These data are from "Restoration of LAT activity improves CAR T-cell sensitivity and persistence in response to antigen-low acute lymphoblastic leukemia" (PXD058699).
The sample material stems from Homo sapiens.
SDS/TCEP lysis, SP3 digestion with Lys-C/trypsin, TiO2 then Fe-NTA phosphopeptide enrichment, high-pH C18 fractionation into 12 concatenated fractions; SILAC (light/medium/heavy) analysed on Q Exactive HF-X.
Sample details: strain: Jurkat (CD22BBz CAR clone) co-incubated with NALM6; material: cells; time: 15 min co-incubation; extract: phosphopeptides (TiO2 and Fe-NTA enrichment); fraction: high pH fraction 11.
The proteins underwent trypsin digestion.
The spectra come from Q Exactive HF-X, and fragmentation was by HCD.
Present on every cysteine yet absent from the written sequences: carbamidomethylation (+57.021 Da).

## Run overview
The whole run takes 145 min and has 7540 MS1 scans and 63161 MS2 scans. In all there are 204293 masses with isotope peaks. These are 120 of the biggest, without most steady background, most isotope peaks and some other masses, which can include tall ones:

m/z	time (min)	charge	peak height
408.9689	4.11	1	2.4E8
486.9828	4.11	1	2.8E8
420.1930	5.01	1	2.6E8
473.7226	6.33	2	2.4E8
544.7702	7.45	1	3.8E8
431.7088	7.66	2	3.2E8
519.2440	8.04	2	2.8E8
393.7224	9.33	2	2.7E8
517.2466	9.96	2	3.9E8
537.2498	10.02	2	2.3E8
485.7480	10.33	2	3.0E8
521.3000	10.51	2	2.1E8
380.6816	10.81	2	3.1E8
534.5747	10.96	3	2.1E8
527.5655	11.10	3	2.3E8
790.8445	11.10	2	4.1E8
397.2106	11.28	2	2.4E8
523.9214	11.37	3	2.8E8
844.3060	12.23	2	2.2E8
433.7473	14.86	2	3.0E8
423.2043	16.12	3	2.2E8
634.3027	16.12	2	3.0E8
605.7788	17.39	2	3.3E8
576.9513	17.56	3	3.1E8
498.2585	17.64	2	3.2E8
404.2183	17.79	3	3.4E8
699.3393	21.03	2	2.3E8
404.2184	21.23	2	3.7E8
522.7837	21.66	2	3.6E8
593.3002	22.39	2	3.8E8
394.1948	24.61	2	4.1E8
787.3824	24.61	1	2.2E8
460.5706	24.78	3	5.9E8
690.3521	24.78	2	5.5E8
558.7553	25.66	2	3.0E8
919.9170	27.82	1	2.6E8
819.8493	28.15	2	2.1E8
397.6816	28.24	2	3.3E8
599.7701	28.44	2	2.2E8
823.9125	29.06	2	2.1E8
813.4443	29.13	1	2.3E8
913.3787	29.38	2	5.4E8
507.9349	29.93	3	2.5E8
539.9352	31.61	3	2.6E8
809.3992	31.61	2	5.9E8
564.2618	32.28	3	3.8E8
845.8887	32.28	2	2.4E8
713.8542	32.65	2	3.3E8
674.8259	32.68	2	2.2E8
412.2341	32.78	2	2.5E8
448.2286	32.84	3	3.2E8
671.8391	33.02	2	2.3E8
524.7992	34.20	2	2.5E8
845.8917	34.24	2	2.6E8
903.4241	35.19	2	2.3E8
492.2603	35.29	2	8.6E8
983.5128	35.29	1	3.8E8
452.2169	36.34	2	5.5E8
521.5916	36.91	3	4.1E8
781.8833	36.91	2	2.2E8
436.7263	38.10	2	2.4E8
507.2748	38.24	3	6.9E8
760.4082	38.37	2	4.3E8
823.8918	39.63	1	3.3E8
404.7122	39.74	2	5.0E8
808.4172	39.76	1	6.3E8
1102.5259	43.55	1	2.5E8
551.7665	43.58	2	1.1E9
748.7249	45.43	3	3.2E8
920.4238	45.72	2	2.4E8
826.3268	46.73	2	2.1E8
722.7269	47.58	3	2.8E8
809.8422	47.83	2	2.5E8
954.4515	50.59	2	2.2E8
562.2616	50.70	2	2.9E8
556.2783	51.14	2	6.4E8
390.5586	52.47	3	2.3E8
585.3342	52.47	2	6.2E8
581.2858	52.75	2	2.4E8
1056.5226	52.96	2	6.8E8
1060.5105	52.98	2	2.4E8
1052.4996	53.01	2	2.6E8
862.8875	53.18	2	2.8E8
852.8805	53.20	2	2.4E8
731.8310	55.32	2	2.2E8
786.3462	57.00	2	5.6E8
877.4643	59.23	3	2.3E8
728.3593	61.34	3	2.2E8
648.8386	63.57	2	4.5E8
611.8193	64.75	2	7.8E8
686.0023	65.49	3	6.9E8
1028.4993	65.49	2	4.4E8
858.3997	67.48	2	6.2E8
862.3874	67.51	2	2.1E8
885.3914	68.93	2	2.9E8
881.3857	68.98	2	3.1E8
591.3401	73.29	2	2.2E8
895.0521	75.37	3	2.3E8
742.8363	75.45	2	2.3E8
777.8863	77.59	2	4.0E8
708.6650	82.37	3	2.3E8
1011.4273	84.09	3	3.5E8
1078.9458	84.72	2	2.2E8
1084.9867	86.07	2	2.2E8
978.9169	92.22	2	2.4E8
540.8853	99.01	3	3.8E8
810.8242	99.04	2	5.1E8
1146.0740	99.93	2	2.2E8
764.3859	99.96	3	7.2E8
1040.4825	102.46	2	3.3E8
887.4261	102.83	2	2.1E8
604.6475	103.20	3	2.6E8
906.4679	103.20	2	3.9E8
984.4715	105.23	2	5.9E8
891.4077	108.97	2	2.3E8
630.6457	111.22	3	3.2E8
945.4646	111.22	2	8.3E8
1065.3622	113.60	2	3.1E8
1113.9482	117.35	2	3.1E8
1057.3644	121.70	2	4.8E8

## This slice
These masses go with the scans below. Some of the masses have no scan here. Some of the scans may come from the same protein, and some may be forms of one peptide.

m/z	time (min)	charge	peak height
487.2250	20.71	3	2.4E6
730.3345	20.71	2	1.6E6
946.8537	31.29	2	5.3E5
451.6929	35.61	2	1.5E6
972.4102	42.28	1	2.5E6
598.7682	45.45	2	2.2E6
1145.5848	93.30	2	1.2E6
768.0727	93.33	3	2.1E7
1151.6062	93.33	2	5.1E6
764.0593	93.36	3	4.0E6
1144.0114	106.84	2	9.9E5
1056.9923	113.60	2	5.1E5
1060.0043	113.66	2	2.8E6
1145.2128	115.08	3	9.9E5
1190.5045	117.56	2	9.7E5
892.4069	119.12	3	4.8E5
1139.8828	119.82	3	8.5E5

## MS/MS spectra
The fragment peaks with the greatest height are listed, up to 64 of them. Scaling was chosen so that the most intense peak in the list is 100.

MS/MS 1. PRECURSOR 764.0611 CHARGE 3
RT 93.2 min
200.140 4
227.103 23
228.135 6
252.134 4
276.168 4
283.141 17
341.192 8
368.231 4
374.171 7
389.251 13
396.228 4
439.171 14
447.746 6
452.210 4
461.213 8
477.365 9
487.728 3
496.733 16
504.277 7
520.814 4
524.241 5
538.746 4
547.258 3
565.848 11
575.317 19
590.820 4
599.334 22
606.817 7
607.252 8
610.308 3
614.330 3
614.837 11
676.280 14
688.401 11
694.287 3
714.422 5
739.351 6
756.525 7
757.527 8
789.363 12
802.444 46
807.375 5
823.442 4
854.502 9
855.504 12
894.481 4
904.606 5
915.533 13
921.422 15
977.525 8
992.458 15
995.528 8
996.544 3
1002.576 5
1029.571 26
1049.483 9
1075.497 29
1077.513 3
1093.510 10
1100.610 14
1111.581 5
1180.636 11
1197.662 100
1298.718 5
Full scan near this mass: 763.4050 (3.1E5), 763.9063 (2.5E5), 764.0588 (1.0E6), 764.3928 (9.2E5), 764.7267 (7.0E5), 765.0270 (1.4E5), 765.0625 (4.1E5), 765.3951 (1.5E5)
Suggested sequence: TRT[Phospho]PASINATPANINLADLTR
Confidence: high
Protein: Transcription elongation factor SPT6 (SUPT6H, Q7KZ85)
Ions assigned: 276.168 [y2], 389.251 [y3], 504.277 [y4], 575.317 [y5], 688.401 [y6], 802.444 [y7], 915.533 [y8], 1029.571 [y9], 1100.610 [y10], 1197.662 [y11], 599.334 [y11(2+)], 1298.718 [y12], 439.171 [b3], 694.287 [b6], 807.375 [b7], 921.422 [b8], 461.213 [b8(2+)], 992.458 [b9], 496.733 [b9(2+)], 1093.510 [b10], 547.258 [b10(2+)], 1180.636 [y11-NH3], 590.820 [y11-NH3(2+)], 341.192 [b3-H3PO4], 676.280 [b6-H2O], 789.363 [b7-H2O], 823.442 [b8-H3PO4], 452.210 [b8-H2O(2+)], 894.481 [b9-H3PO4], 447.746 [b9-H3PO4(2+)], 487.728 [b9-H2O(2+)], 995.528 [b10-H3PO4], 1075.497 [b10-H2O], 538.746 [b10-NH3(2+)], 200.140 [internal IN-CO], 228.135 [internal IN], 283.141 [internal PAN], 396.228 [internal PANI]

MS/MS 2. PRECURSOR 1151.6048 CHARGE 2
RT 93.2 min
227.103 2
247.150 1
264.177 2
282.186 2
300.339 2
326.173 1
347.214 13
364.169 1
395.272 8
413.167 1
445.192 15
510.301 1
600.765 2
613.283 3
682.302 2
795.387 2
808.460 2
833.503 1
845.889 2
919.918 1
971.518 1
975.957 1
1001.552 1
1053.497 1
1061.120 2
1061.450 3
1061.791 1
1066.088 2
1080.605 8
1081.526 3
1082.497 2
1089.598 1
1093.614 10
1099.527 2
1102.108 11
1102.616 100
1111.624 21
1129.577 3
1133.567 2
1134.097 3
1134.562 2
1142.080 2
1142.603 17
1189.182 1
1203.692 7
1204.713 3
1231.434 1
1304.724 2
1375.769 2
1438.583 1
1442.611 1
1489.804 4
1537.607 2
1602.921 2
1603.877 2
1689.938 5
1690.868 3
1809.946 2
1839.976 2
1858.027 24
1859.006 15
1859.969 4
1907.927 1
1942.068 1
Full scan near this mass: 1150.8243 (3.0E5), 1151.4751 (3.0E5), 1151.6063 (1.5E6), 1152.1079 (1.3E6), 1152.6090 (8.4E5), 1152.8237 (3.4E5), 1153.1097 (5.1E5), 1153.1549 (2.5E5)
Suggested sequence: TR[Label:13C(6)]T[Phospho]PASINATPANINLADLTR[Label:13C(6)]
Confidence: very high
Protein: Transcription elongation factor SPT6 (SUPT6H, Q7KZ85)
Ions assigned: 282.186 [y2], 395.272 [y3], 510.301 [y4], 808.460 [y7], 1203.692 [y11], 1304.724 [y12], 1375.769 [y13], 1489.804 [y14], 1602.921 [y15], 1689.938 [y16], 1858.027 [y18], 264.177 [b2], 445.192 [b3], 613.283 [b5], 1099.527 [b10], 1907.927 [b18], 1089.598 [y10-NH3], 1839.976 [y18-H2O], 247.150 [b2-NH3], 347.214 [b3-H3PO4], 682.302 [b6-H2O], 795.387 [b7-H2O], 1001.552 [b10-H3PO4], 1081.526 [b10-H2O], 1082.497 [b10-NH3], 1809.946 [b18-H3PO4], 1102.616 [parent-H3PO4(2+)], 1142.603 [parent-H2O(2+)]

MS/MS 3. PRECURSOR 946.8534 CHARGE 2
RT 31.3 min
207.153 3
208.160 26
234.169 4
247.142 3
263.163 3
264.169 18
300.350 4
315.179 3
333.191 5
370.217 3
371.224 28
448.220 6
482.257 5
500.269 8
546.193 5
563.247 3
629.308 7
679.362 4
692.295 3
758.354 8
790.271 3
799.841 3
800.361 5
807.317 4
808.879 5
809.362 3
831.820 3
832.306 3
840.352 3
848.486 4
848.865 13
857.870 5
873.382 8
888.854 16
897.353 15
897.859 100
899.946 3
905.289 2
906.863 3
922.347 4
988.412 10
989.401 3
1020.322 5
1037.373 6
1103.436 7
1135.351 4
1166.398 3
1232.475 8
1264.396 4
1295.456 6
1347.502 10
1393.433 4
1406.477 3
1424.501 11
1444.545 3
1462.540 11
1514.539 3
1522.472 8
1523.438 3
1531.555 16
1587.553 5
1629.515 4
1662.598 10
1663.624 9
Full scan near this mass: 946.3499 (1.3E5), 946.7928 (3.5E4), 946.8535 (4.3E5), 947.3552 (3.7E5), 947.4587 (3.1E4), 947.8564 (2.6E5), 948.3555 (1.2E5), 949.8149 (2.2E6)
Suggested sequence: K[Label:2H(4)]MS[Phospho]DDEDDDEEEYGK[Label:2H(4)]
Confidence: very high
Protein: Transcription elongation factor SPT6 (SUPT6H, Q7KZ85)
Ions assigned: 208.160 [y2], 371.224 [y3], 500.269 [y4], 629.308 [y5], 758.354 [y6], 873.382 [y7], 988.412 [y8], 1103.436 [y9], 1232.475 [y10], 1347.502 [y11], 1462.540 [y12], 1629.515 [y13], 264.169 [b2], 546.193 [b4], 790.271 [b6], 905.289 [b7], 1020.322 [b8], 1135.351 [b9], 1264.396 [b10], 1393.433 [b11], 1522.472 [b12], 482.257 [y4-H2O], 1444.545 [y12-H2O], 1531.555 [y13-H3PO4], 1662.598 [y14-H3PO4], 247.142 [b2-NH3], 333.191 [b3-H3PO4], 448.220 [b4-H3PO4], 563.247 [b5-H3PO4], 692.295 [b6-H3PO4], 807.317 [b7-H3PO4], 922.347 [b8-H3PO4], 1037.373 [b9-H3PO4], 1166.398 [b10-H3PO4], 1295.456 [b11-H3PO4], 1424.501 [b12-H3PO4], 1587.553 [b13-H3PO4], 897.859 [parent-H3PO4(2+)]

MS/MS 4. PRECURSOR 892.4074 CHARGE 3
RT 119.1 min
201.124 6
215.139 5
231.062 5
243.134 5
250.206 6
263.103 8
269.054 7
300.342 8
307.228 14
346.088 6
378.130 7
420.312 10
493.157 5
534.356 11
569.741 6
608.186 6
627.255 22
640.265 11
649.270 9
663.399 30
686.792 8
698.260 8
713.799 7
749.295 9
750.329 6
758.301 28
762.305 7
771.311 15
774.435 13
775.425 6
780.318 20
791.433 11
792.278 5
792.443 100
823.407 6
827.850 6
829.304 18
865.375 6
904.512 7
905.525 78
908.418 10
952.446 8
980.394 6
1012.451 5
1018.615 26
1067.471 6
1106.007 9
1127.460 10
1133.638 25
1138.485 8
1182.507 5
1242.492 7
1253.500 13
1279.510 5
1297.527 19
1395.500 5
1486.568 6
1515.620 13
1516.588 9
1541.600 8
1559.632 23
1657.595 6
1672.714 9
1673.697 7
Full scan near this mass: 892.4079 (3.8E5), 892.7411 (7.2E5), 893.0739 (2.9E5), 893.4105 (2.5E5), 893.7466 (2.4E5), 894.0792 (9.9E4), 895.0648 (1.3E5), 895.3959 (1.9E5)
Suggested sequence: TS[Phospho]FDDR[Label:13C(6)]LEDDDFDLIEENLGVK[Label:2H(4)]
Confidence: low
Next best: T[Phospho]SFDDR[Label:13C(6)]LEDDDFDLIEENLGVK[Label:2H(4)] (low)
Protein: Transcription elongation factor SPT6 (SUPT6H, Q7KZ85)
Ions assigned (best match): 250.206 [y2], 307.228 [y3], 420.312 [y4], 534.356 [y5], 663.399 [y6], 792.443 [y7], 905.525 [y8], 1018.615 [y9], 1133.638 [y10], 269.054 [b2], 1395.500 [b11], 698.260 [b11(2+)], 1657.595 [b13], 829.304 [b13(2+)], 774.435 [y7-H2O], 823.407 [b7-H3PO4], 952.446 [b8-H3PO4], 1067.471 [b9-H3PO4], 1182.507 [b10-H3PO4], 1297.527 [b11-H3PO4], 649.270 [b11-H3PO4(2+)], 1559.632 [b13-H3PO4], 780.318 [b13-H3PO4(2+)], 1672.714 [b14-H3PO4], 215.139 [internal LE-CO], 231.062 [internal DD], 243.134 [internal LE], 263.103 [internal FD], 346.088 [internal DDD], 378.130 [internal FDD], 493.157 [internal DDDF]

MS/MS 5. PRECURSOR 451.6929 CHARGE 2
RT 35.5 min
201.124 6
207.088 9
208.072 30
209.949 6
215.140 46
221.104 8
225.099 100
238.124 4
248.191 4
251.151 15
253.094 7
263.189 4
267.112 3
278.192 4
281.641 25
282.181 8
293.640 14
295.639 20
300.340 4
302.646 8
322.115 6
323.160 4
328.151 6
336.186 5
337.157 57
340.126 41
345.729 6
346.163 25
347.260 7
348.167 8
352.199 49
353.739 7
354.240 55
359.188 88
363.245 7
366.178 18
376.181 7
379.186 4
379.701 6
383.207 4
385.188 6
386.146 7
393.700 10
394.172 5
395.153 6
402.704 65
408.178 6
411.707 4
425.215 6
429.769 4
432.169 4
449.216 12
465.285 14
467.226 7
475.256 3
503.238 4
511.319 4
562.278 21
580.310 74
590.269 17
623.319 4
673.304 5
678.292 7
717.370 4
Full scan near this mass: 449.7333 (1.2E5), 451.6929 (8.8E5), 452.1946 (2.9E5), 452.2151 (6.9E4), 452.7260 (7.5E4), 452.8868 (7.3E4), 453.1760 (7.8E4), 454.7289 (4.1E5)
Suggested sequence: SHDLHT[Phospho]L
Confidence: very high
Protein: Arf-GAP with coiled-coil, ANK repeat and PH domain-containing protein 1 (ACAP1, Q15027)
Ions assigned: 678.292 [y5], 408.178 [y6(2+)], 225.099 [b2], 340.126 [b3], 590.269 [b5], 295.639 [b5(2+)], 386.146 [b6(2+)], 215.140 [y2-H3PO4], 352.199 [y3-H3PO4], 432.169 [y3-H2O], 465.285 [y4-H3PO4], 580.310 [y5-H3PO4], 717.370 [y6-H3PO4], 359.188 [y6-H3PO4(2+)], 207.088 [b2-H2O], 322.115 [b3-H2O], 673.304 [b6-H3PO4], 337.157 [b6-H3PO4(2+)], 562.278 [a5], 402.704 [parent-H3PO4(2+)], 251.151 [internal LH], 253.094 [internal HD], 366.178 [internal HDL], 503.238 [internal HDLH]

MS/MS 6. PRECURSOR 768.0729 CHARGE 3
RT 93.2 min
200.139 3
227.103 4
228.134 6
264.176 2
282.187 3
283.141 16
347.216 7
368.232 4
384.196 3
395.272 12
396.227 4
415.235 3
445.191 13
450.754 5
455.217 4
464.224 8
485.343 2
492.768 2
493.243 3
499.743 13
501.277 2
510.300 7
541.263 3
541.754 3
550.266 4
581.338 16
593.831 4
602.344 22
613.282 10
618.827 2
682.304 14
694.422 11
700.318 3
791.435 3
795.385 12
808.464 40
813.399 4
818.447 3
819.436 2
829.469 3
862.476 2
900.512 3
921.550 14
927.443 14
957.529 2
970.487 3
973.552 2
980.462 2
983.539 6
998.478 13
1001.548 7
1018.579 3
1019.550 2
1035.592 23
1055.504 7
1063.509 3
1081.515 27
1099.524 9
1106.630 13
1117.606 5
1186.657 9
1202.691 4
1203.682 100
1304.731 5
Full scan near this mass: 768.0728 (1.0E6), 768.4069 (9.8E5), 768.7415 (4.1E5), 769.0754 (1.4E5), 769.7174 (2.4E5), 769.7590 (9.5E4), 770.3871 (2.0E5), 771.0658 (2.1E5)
Same neutral mass as scan 2, in a different charge state and at about the same time. Recurring here: that scan's b5, b10, y2, y3, y4, y7, y11 and y12.
Suggested sequence: TR[Label:13C(6)]T[Phospho]PASINATPANINLADLTR[Label:13C(6)]
Confidence: very high
Protein: Transcription elongation factor SPT6 (SUPT6H, Q7KZ85)
Ions assigned: 282.187 [y2], 395.272 [y3], 510.300 [y4], 581.338 [y5], 694.422 [y6], 808.464 [y7], 921.550 [y8], 1035.592 [y9], 1106.630 [y10], 1203.682 [y11], 602.344 [y11(2+)], 1304.731 [y12], 264.176 [b2], 445.191 [b3], 613.282 [b5], 700.318 [b6], 813.399 [b7], 927.443 [b8], 464.224 [b8(2+)], 998.478 [b9], 499.743 [b9(2+)], 1099.524 [b10], 550.266 [b10(2+)], 791.435 [y7-NH3], 1186.657 [y11-NH3], 593.831 [y11-NH3(2+)], 347.216 [b3-H3PO4], 682.304 [b6-H2O], 795.385 [b7-H2O], 829.469 [b8-H3PO4], 415.235 [b8-H3PO4(2+)], 455.217 [b8-H2O(2+)], 980.462 [b9-H2O], 450.754 [b9-H3PO4(2+)], 1001.548 [b10-H3PO4], 1081.515 [b10-H2O], 501.277 [b10-H3PO4(2+)], 541.263 [b10-H2O(2+)], 541.754 [b10-NH3(2+)], 970.487 [a9], 200.139 [internal IN-CO], 228.134 [internal IN], 283.141 [internal PAN], 396.227 [internal PANI]

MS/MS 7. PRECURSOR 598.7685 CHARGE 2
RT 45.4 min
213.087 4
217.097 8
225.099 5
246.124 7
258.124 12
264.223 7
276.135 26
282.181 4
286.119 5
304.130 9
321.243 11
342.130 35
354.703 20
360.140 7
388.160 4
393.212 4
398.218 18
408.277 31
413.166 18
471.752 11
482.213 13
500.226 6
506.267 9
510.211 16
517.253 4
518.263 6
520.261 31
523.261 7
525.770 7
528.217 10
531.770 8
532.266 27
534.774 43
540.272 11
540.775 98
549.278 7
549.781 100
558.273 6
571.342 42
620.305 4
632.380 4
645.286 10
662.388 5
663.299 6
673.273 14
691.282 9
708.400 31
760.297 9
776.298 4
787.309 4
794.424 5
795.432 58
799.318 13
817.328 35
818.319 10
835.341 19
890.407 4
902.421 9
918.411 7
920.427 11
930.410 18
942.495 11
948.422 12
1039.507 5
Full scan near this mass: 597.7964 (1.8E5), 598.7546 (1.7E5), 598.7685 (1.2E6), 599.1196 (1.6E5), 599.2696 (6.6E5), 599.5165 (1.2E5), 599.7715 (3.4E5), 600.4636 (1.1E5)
Suggested sequence: SS[Phospho]FSHYSGLK[Label:2H(4)]
Confidence: low
Next best: S[Phospho]SFSHYSGLK[Label:2H(4)] (low)
Protein: SERPINE1 mRNA-binding protein 1 (SERBP1, Q8NC51)
Ions assigned (best match): 264.223 [y2], 321.243 [y3], 408.277 [y4], 571.342 [y5], 708.400 [y6], 354.703 [y6(2+)], 795.432 [y7], 398.218 [y7(2+)], 942.495 [y8], 471.752 [y8(2+)], 506.267 [y9-H3PO4(2+)], 304.130 [b3-H3PO4], 528.217 [b5-H3PO4], 691.282 [b6-H3PO4], 835.341 [b8-H3PO4], 948.422 [b9-H3PO4], 549.781 [parent-H3PO4(2+)], 225.099 [internal SH], 388.160 [internal SHY]

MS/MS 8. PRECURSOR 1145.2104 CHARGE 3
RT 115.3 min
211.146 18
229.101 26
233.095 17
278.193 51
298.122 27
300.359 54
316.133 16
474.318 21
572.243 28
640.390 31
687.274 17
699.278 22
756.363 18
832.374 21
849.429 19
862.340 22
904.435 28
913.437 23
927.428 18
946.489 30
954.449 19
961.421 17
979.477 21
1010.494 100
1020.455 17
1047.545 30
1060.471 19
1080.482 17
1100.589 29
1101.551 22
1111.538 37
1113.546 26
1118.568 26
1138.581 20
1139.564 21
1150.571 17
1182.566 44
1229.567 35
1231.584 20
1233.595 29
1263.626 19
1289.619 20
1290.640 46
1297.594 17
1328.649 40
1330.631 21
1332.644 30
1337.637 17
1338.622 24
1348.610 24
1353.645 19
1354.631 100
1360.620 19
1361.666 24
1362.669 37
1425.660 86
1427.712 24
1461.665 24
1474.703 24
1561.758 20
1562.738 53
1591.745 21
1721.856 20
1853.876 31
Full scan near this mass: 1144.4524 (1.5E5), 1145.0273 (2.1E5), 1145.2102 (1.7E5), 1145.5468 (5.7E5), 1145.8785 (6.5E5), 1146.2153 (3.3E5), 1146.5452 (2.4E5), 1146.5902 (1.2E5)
Suggested sequence: LTPR[Label:13C(6)]PS[Phospho]PSPMIESTPMSIAGDATPLLDEM[Oxidation]DR[Label:13C(6)]
Confidence: moderate
Next best: LTPR[Label:13C(6)]PSPS[Phospho]PMIESTPMSIAGDATPLLDEM[Oxidation]DR[Label:13C(6)] (very low); LT[Phospho]PR[Label:13C(6)]PSPSPMIESTPMSIAGDATPLLDEM[Oxidation]DR[Label:13C(6)] (very low)
Protein: Transcription elongation factor SPT6 (SUPT6H, Q7KZ85)
Ions assigned (best match): 572.243 [y4], 687.274 [y5], 913.437 [y7], 1010.494 [y8], 1111.538 [y9], 1182.566 [y10], 1297.594 [y11], 1354.631 [y12], 1425.660 [y13], 1853.876 [y17], 927.428 [y17(2+)], 1348.610 [y25(2+)], 474.318 [b4], 1263.626 [b11], 946.489 [y8-CH4SO], 1047.545 [y9-CH4SO], 1361.666 [y13-CH4SO], 640.390 [b6-H3PO4], 904.435 [b8-H2O], 1461.665 [b13-H2O], 1562.738 [b14-H2O], 298.122 [internal SPM-H2O], 316.133 [internal SPM], 1362.669 [y13-CH4SO 13C]

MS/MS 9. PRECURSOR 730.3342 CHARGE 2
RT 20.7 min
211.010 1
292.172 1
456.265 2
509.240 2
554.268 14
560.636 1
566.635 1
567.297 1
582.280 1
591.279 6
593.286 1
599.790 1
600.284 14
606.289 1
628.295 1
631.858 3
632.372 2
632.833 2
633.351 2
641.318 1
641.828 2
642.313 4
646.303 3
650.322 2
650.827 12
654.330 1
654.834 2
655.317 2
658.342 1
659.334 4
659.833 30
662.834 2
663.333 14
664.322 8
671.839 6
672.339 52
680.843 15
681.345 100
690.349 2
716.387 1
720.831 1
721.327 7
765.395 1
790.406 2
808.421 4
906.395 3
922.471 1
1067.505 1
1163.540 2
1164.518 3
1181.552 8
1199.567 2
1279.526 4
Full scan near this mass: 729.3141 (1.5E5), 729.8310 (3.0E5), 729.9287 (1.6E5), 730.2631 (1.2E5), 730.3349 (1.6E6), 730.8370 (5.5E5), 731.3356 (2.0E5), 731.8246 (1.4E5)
Suggested sequence: R[Label:13C(6)]EFDR[Label:13C(6)]HS[Phospho]GSDR[Label:13C(6)]
Confidence: moderate
Next best: R[Label:13C(6)]EFDR[Label:13C(6)]HSGS[Phospho]DR[Label:13C(6)] (very low)
Protein: SERPINE1 mRNA-binding protein 1 (SERBP1, Q8NC51)
Ions assigned (best match): 906.395 [y7], 292.172 [b2], 554.268 [b4], 716.387 [b5], 1164.518 [b9], 1279.526 [b10], 509.240 [y5-H3PO4], 646.303 [y6-H3PO4], 808.421 [y7-H3PO4], 1199.567 [y10-H3PO4], 600.284 [y10-H3PO4(2+)], 922.471 [b7-H3PO4], 1181.552 [b10-H3PO4], 591.279 [b10-H3PO4(2+)], 681.345 [parent-H3PO4(2+)], 721.327 [parent-H2O(2+)]

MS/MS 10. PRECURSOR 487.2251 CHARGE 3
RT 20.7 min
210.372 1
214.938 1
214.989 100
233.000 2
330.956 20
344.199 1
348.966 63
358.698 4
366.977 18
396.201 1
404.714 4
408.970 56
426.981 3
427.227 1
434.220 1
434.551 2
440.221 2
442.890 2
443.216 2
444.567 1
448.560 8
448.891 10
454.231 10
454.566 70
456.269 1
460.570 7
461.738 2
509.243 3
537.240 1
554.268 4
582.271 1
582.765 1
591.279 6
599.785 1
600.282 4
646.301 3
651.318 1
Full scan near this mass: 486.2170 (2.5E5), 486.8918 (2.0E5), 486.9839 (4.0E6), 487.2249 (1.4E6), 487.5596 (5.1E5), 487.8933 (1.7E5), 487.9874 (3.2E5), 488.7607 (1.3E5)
Suggested sequence: R[Label:13C(6)]EFDR[Label:13C(6)]HS[Phospho]GSDR[Label:13C(6)]
Confidence: high
Protein: SERPINE1 mRNA-binding protein 1 (SERBP1, Q8NC51)
Ions assigned: 440.221 [y4], 554.268 [b4], 358.698 [b5(2+)], 427.227 [b6(2+)], 509.243 [y5-H3PO4], 646.301 [y6-H3PO4], 404.714 [y7-H3PO4(2+)], 600.282 [y10-H3PO4(2+)], 537.240 [b4-NH3], 461.738 [b7-H3PO4(2+)], 591.279 [b10-H3PO4(2+)], 454.566 [parent-H3PO4(3+)]

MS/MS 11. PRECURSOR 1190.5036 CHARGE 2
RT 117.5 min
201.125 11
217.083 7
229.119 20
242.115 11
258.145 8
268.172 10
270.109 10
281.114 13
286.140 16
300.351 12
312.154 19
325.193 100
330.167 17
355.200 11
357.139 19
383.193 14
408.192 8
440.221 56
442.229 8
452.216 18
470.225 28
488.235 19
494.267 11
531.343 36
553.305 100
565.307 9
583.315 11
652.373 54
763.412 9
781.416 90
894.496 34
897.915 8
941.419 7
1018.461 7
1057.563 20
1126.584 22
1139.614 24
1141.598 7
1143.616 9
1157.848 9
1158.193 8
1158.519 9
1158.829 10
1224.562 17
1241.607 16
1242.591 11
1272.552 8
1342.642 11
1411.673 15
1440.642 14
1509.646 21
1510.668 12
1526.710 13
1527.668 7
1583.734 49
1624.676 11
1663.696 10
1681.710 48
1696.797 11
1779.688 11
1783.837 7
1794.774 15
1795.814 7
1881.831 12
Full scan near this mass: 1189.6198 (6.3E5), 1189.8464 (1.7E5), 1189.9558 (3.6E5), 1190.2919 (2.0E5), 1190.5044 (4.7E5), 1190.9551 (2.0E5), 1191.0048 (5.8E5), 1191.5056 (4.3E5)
Suggested sequence: IDTASLGDS[Phospho]TDS[Phospho]YIEVLDGSR[Label:13C(6)]
Confidence: very high
Protein: Transcription elongation factor SPT6 (SUPT6H, Q7KZ85)
Ions assigned: 268.172 [y2], 325.193 [y3], 440.221 [y4], 553.305 [y5], 652.373 [y6], 781.416 [y7], 894.496 [y8], 1057.563 [y9], 1224.562 [y10], 1440.642 [y12], 1779.688 [y15], 229.119 [b2], 330.167 [b3], 488.235 [b5], 763.412 [y7-H2O], 1126.584 [y10-H3PO4], 1241.607 [y11-H3PO4], 1509.646 [y13-H3PO4], 1624.676 [y14-H3PO4], 1681.710 [y15-H3PO4], 1881.831 [y17-H3PO4], 941.419 [y17-H3PO4(2+)], 312.154 [b3-H2O], 383.193 [b4-H2O], 470.225 [b5-H2O], 583.315 [b6-H2O], 201.125 [a2], 217.083 [internal DT], 258.145 [internal SLG], 286.140 [internal LGD]

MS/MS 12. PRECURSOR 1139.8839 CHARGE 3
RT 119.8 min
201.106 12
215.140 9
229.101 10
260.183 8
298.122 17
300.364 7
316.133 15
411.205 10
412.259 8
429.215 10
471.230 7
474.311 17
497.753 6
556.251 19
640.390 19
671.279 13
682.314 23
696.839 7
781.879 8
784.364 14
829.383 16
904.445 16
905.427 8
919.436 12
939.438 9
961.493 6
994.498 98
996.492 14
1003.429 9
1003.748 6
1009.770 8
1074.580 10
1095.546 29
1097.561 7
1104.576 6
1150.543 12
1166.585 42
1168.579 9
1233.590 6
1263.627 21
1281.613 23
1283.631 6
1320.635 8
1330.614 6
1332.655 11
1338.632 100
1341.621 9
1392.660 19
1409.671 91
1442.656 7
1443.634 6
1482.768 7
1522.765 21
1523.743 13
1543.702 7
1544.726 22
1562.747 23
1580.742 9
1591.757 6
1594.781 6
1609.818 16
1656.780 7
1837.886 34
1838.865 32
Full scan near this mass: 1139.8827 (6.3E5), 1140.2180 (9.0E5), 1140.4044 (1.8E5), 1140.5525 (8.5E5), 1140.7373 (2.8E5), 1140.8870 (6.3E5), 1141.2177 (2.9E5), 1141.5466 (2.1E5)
Suggested sequence: LTPR[Label:13C(6)]PS[Phospho]PSPMIESTPMSIAGDATPLLDEMDR[Label:13C(6)]
Confidence: moderate
Next best: LTPR[Label:13C(6)]PSPS[Phospho]PMIESTPMSIAGDATPLLDEMDR[Label:13C(6)] (very low)
Protein: Transcription elongation factor SPT6 (SUPT6H, Q7KZ85)
Ions assigned (best match): 556.251 [y4], 671.279 [y5], 784.364 [y6], 994.498 [y8], 497.753 [y8(2+)], 1095.546 [y9], 1166.585 [y10], 1281.613 [y11], 1338.632 [y12], 1409.671 [y13], 1522.765 [y14], 1837.886 [y17], 919.436 [y17(2+)], 215.140 [b2], 474.311 [b4], 1150.543 [b10], 1263.627 [b11], 1392.660 [b12], 696.839 [b12(2+)], 1580.742 [b14], 1544.726 [y28-H2O(2+)], 640.390 [b6-H3PO4], 904.445 [b8-H2O], 905.427 [b8-NH3], 1482.768 [b14-H3PO4], 1562.747 [b14-H2O], 781.879 [b14-H2O(2+)], 939.438 [b17-H2O(2+)], 201.106 [internal PM-CO], 229.101 [internal PM], 260.183 [internal PR[Label:13C(6)]], 298.122 [internal SPM-H2O], 316.133 [internal SPM], 429.215 [internal SPMI], 471.230 [internal PMIE]

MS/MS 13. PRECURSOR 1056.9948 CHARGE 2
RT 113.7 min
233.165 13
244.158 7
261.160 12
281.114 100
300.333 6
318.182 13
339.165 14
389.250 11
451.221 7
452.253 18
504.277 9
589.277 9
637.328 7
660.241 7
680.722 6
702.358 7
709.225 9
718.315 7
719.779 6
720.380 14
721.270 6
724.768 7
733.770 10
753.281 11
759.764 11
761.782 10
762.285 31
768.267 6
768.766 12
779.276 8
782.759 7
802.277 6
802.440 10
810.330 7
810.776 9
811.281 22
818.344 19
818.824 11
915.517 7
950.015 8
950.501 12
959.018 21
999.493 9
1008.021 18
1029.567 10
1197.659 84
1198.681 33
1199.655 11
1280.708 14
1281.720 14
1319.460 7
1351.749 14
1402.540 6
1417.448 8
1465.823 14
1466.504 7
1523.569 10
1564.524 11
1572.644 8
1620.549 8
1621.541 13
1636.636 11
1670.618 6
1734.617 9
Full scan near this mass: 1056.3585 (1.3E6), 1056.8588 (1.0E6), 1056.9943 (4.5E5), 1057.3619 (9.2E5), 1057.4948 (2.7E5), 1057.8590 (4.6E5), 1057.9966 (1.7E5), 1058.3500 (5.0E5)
Compared with scan 1, the neutral mass is about 177.19 Da lighter. Recurring here: that scan's y3, y4, y7, y8, y9 and y11.
Suggested sequence: T[Phospho]PASINAT[Phospho]PANINLADLTR
Confidence: moderate
Next best: TPAS[Phospho]INAT[Phospho]PANINLADLTR (very low)
Protein: Transcription elongation factor SPT6 (SUPT6H, Q7KZ85)
Ions assigned (best match): 389.250 [y3], 504.277 [y4], 802.440 [y7], 915.517 [y8], 1029.567 [y9], 1197.659 [y11], 339.165 [b4-H3PO4], 452.253 [b5-H3PO4], 637.328 [b7-H3PO4], 818.344 [b8-H3PO4]

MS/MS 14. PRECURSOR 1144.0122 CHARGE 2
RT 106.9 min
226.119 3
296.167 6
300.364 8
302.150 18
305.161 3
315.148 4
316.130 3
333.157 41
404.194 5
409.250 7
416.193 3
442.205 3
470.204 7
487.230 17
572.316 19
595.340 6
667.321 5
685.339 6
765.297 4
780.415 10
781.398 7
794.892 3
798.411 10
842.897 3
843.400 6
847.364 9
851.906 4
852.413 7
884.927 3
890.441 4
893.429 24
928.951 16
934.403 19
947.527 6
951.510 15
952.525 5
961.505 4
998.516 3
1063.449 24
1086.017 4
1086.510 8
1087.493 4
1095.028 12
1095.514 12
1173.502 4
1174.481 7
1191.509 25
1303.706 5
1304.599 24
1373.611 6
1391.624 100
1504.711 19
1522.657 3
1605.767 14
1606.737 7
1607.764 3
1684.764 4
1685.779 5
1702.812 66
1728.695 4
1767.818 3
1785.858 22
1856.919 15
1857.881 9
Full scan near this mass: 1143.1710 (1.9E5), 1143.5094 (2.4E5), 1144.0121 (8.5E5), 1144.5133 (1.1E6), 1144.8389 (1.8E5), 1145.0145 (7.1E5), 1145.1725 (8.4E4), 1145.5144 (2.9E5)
Suggested sequence: NAFAT[Phospho]PTISLQESCDYLDR[Label:13C(6)]
Confidence: very high
Protein: Transcription elongation factor SPT6 (SUPT6H, Q7KZ85)
Ions assigned: 296.167 [y2], 409.250 [y3], 572.316 [y4], 934.403 [y7], 1063.449 [y8], 1191.509 [y9], 1304.599 [y10], 1391.624 [y11], 1504.711 [y12], 1605.767 [y13], 1702.812 [y14], 851.906 [y14(2+)], 333.157 [b3], 404.194 [b4], 1173.502 [y9-H2O], 1174.481 [y9-NH3], 1373.611 [y11-H2O], 1685.779 [y14-NH3], 842.897 [y14-H2O(2+)], 843.400 [y14-NH3(2+)], 1785.858 [y15-H3PO4], 893.429 [y15-H3PO4(2+)], 928.951 [y16-H3PO4(2+)], 315.148 [b3-H2O], 316.130 [b3-NH3], 487.230 [b5-H3PO4], 685.339 [b7-H3PO4], 765.297 [b7-H2O], 798.411 [b8-H3PO4], 305.161 [a3], 1095.028 [parent-H3PO4(2+)], 852.413 [y14(2+) 13C]

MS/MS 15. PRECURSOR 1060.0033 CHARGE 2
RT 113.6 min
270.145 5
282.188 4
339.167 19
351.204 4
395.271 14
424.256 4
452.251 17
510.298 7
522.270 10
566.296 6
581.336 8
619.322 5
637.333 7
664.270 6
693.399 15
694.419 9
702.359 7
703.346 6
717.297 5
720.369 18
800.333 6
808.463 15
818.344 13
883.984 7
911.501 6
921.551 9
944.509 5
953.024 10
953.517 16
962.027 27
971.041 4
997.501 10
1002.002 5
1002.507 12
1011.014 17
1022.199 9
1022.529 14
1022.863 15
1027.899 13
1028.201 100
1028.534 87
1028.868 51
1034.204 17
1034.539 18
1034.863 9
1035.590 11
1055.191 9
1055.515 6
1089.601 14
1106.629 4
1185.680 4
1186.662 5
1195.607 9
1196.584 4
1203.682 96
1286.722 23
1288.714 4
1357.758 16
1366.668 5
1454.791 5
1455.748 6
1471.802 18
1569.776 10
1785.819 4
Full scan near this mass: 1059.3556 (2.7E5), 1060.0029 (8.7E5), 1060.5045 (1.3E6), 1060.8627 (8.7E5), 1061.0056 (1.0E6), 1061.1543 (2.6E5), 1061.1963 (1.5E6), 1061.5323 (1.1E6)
Relative to scan 2, the neutral mass is about 183.20 Da lighter. Shared peaks include scan 2's y2, y3, y4, y7 and y11.
Suggested sequence: TPAS[Phospho]INAT[Phospho]PANINLADLTR[Label:13C(6)]
Confidence: moderate
Next best: T[Phospho]PASINAT[Phospho]PANINLADLTR[Label:13C(6)] (very low)
Protein: Transcription elongation factor SPT6 (SUPT6H, Q7KZ85)
Ions assigned (best match): 282.188 [y2], 395.271 [y3], 510.298 [y4], 581.336 [y5], 694.419 [y6], 808.463 [y7], 921.551 [y8], 1035.590 [y9], 1106.629 [y10], 1203.682 [y11], 1569.776 [y14], 270.145 [b3], 664.270 [b6], 1089.601 [y10-NH3], 1185.680 [y11-H2O], 1186.662 [y11-NH3], 1286.722 [y12-H3PO4], 1357.758 [y13-H3PO4], 1471.802 [y14-H3PO4], 339.167 [b4-H3PO4], 452.251 [b5-H3PO4], 566.296 [b6-H3PO4], 637.333 [b7-H3PO4], 717.297 [b7-H2O], 818.344 [b8-H3PO4], 1011.014 [parent-H3PO4(2+)]

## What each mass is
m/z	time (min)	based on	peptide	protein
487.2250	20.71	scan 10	R[Label:13C(6)]EFDR[Label:13C(6)]HS[Phospho]GSDR[Label:13C(6)]	SERBP1
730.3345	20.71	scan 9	R[Label:13C(6)]EFDR[Label:13C(6)]HS[Phospho]GSDR[Label:13C(6)] (site uncertain)	SERBP1
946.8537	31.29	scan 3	K[Label:2H(4)]MS[Phospho]DDEDDDEEEYGK[Label:2H(4)]	SUPT6H
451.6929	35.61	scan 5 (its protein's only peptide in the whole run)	SHDLHT[Phospho]L	ACAP1 (rests on one peptide)
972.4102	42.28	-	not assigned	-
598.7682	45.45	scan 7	SS[Phospho]FSHYSGLK[Label:2H(4)] (site uncertain)	SERBP1
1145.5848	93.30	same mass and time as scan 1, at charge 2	TRT[Phospho]PASINATPANINLADLTR	SUPT6H
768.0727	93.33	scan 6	TR[Label:13C(6)]T[Phospho]PASINATPANINLADLTR[Label:13C(6)]	SUPT6H
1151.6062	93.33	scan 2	TR[Label:13C(6)]T[Phospho]PASINATPANINLADLTR[Label:13C(6)]	SUPT6H
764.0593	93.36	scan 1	TRT[Phospho]PASINATPANINLADLTR	SUPT6H
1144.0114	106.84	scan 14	NAFAT[Phospho]PTISLQESCDYLDR[Label:13C(6)]	SUPT6H
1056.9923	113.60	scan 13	T[Phospho]PASINAT[Phospho]PANINLADLTR (site uncertain)	SUPT6H
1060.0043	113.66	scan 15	TPAS[Phospho]INAT[Phospho]PANINLADLTR[Label:13C(6)] (site uncertain)	SUPT6H
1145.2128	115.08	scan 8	LTPR[Label:13C(6)]PS[Phospho]PSPMIESTPMSIAGDATPLLDEM[Oxidation]DR[Label:13C(6)] (site uncertain)	SUPT6H
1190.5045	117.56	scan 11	IDTASLGDS[Phospho]TDS[Phospho]YIEVLDGSR[Label:13C(6)]	SUPT6H
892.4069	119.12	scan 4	TS[Phospho]FDDR[Label:13C(6)]LEDDDFDLIEENLGVK[Label:2H(4)] (site uncertain)	SUPT6H
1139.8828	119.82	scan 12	LTPR[Label:13C(6)]PS[Phospho]PSPMIESTPMSIAGDATPLLDEMDR[Label:13C(6)] (site uncertain)	SUPT6H

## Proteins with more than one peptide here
- Scans 1, 2, 3, 4, 6, 8, 11, 12, 13, 14 and 15: 7 peptides of Transcription elongation factor SPT6 (SUPT6H, Q7KZ85). These scans cover residues 90-111, 123-137, 323-341, 1037-1057, 1530-1550 and 1696-1726 of its 1726 residues.
- Scans 7, 9 and 10: 2 peptides of SERPINE1 mRNA-binding protein 1 (SERBP1, Q8NC51). These scans cover residues 191-211 of its 408 residues.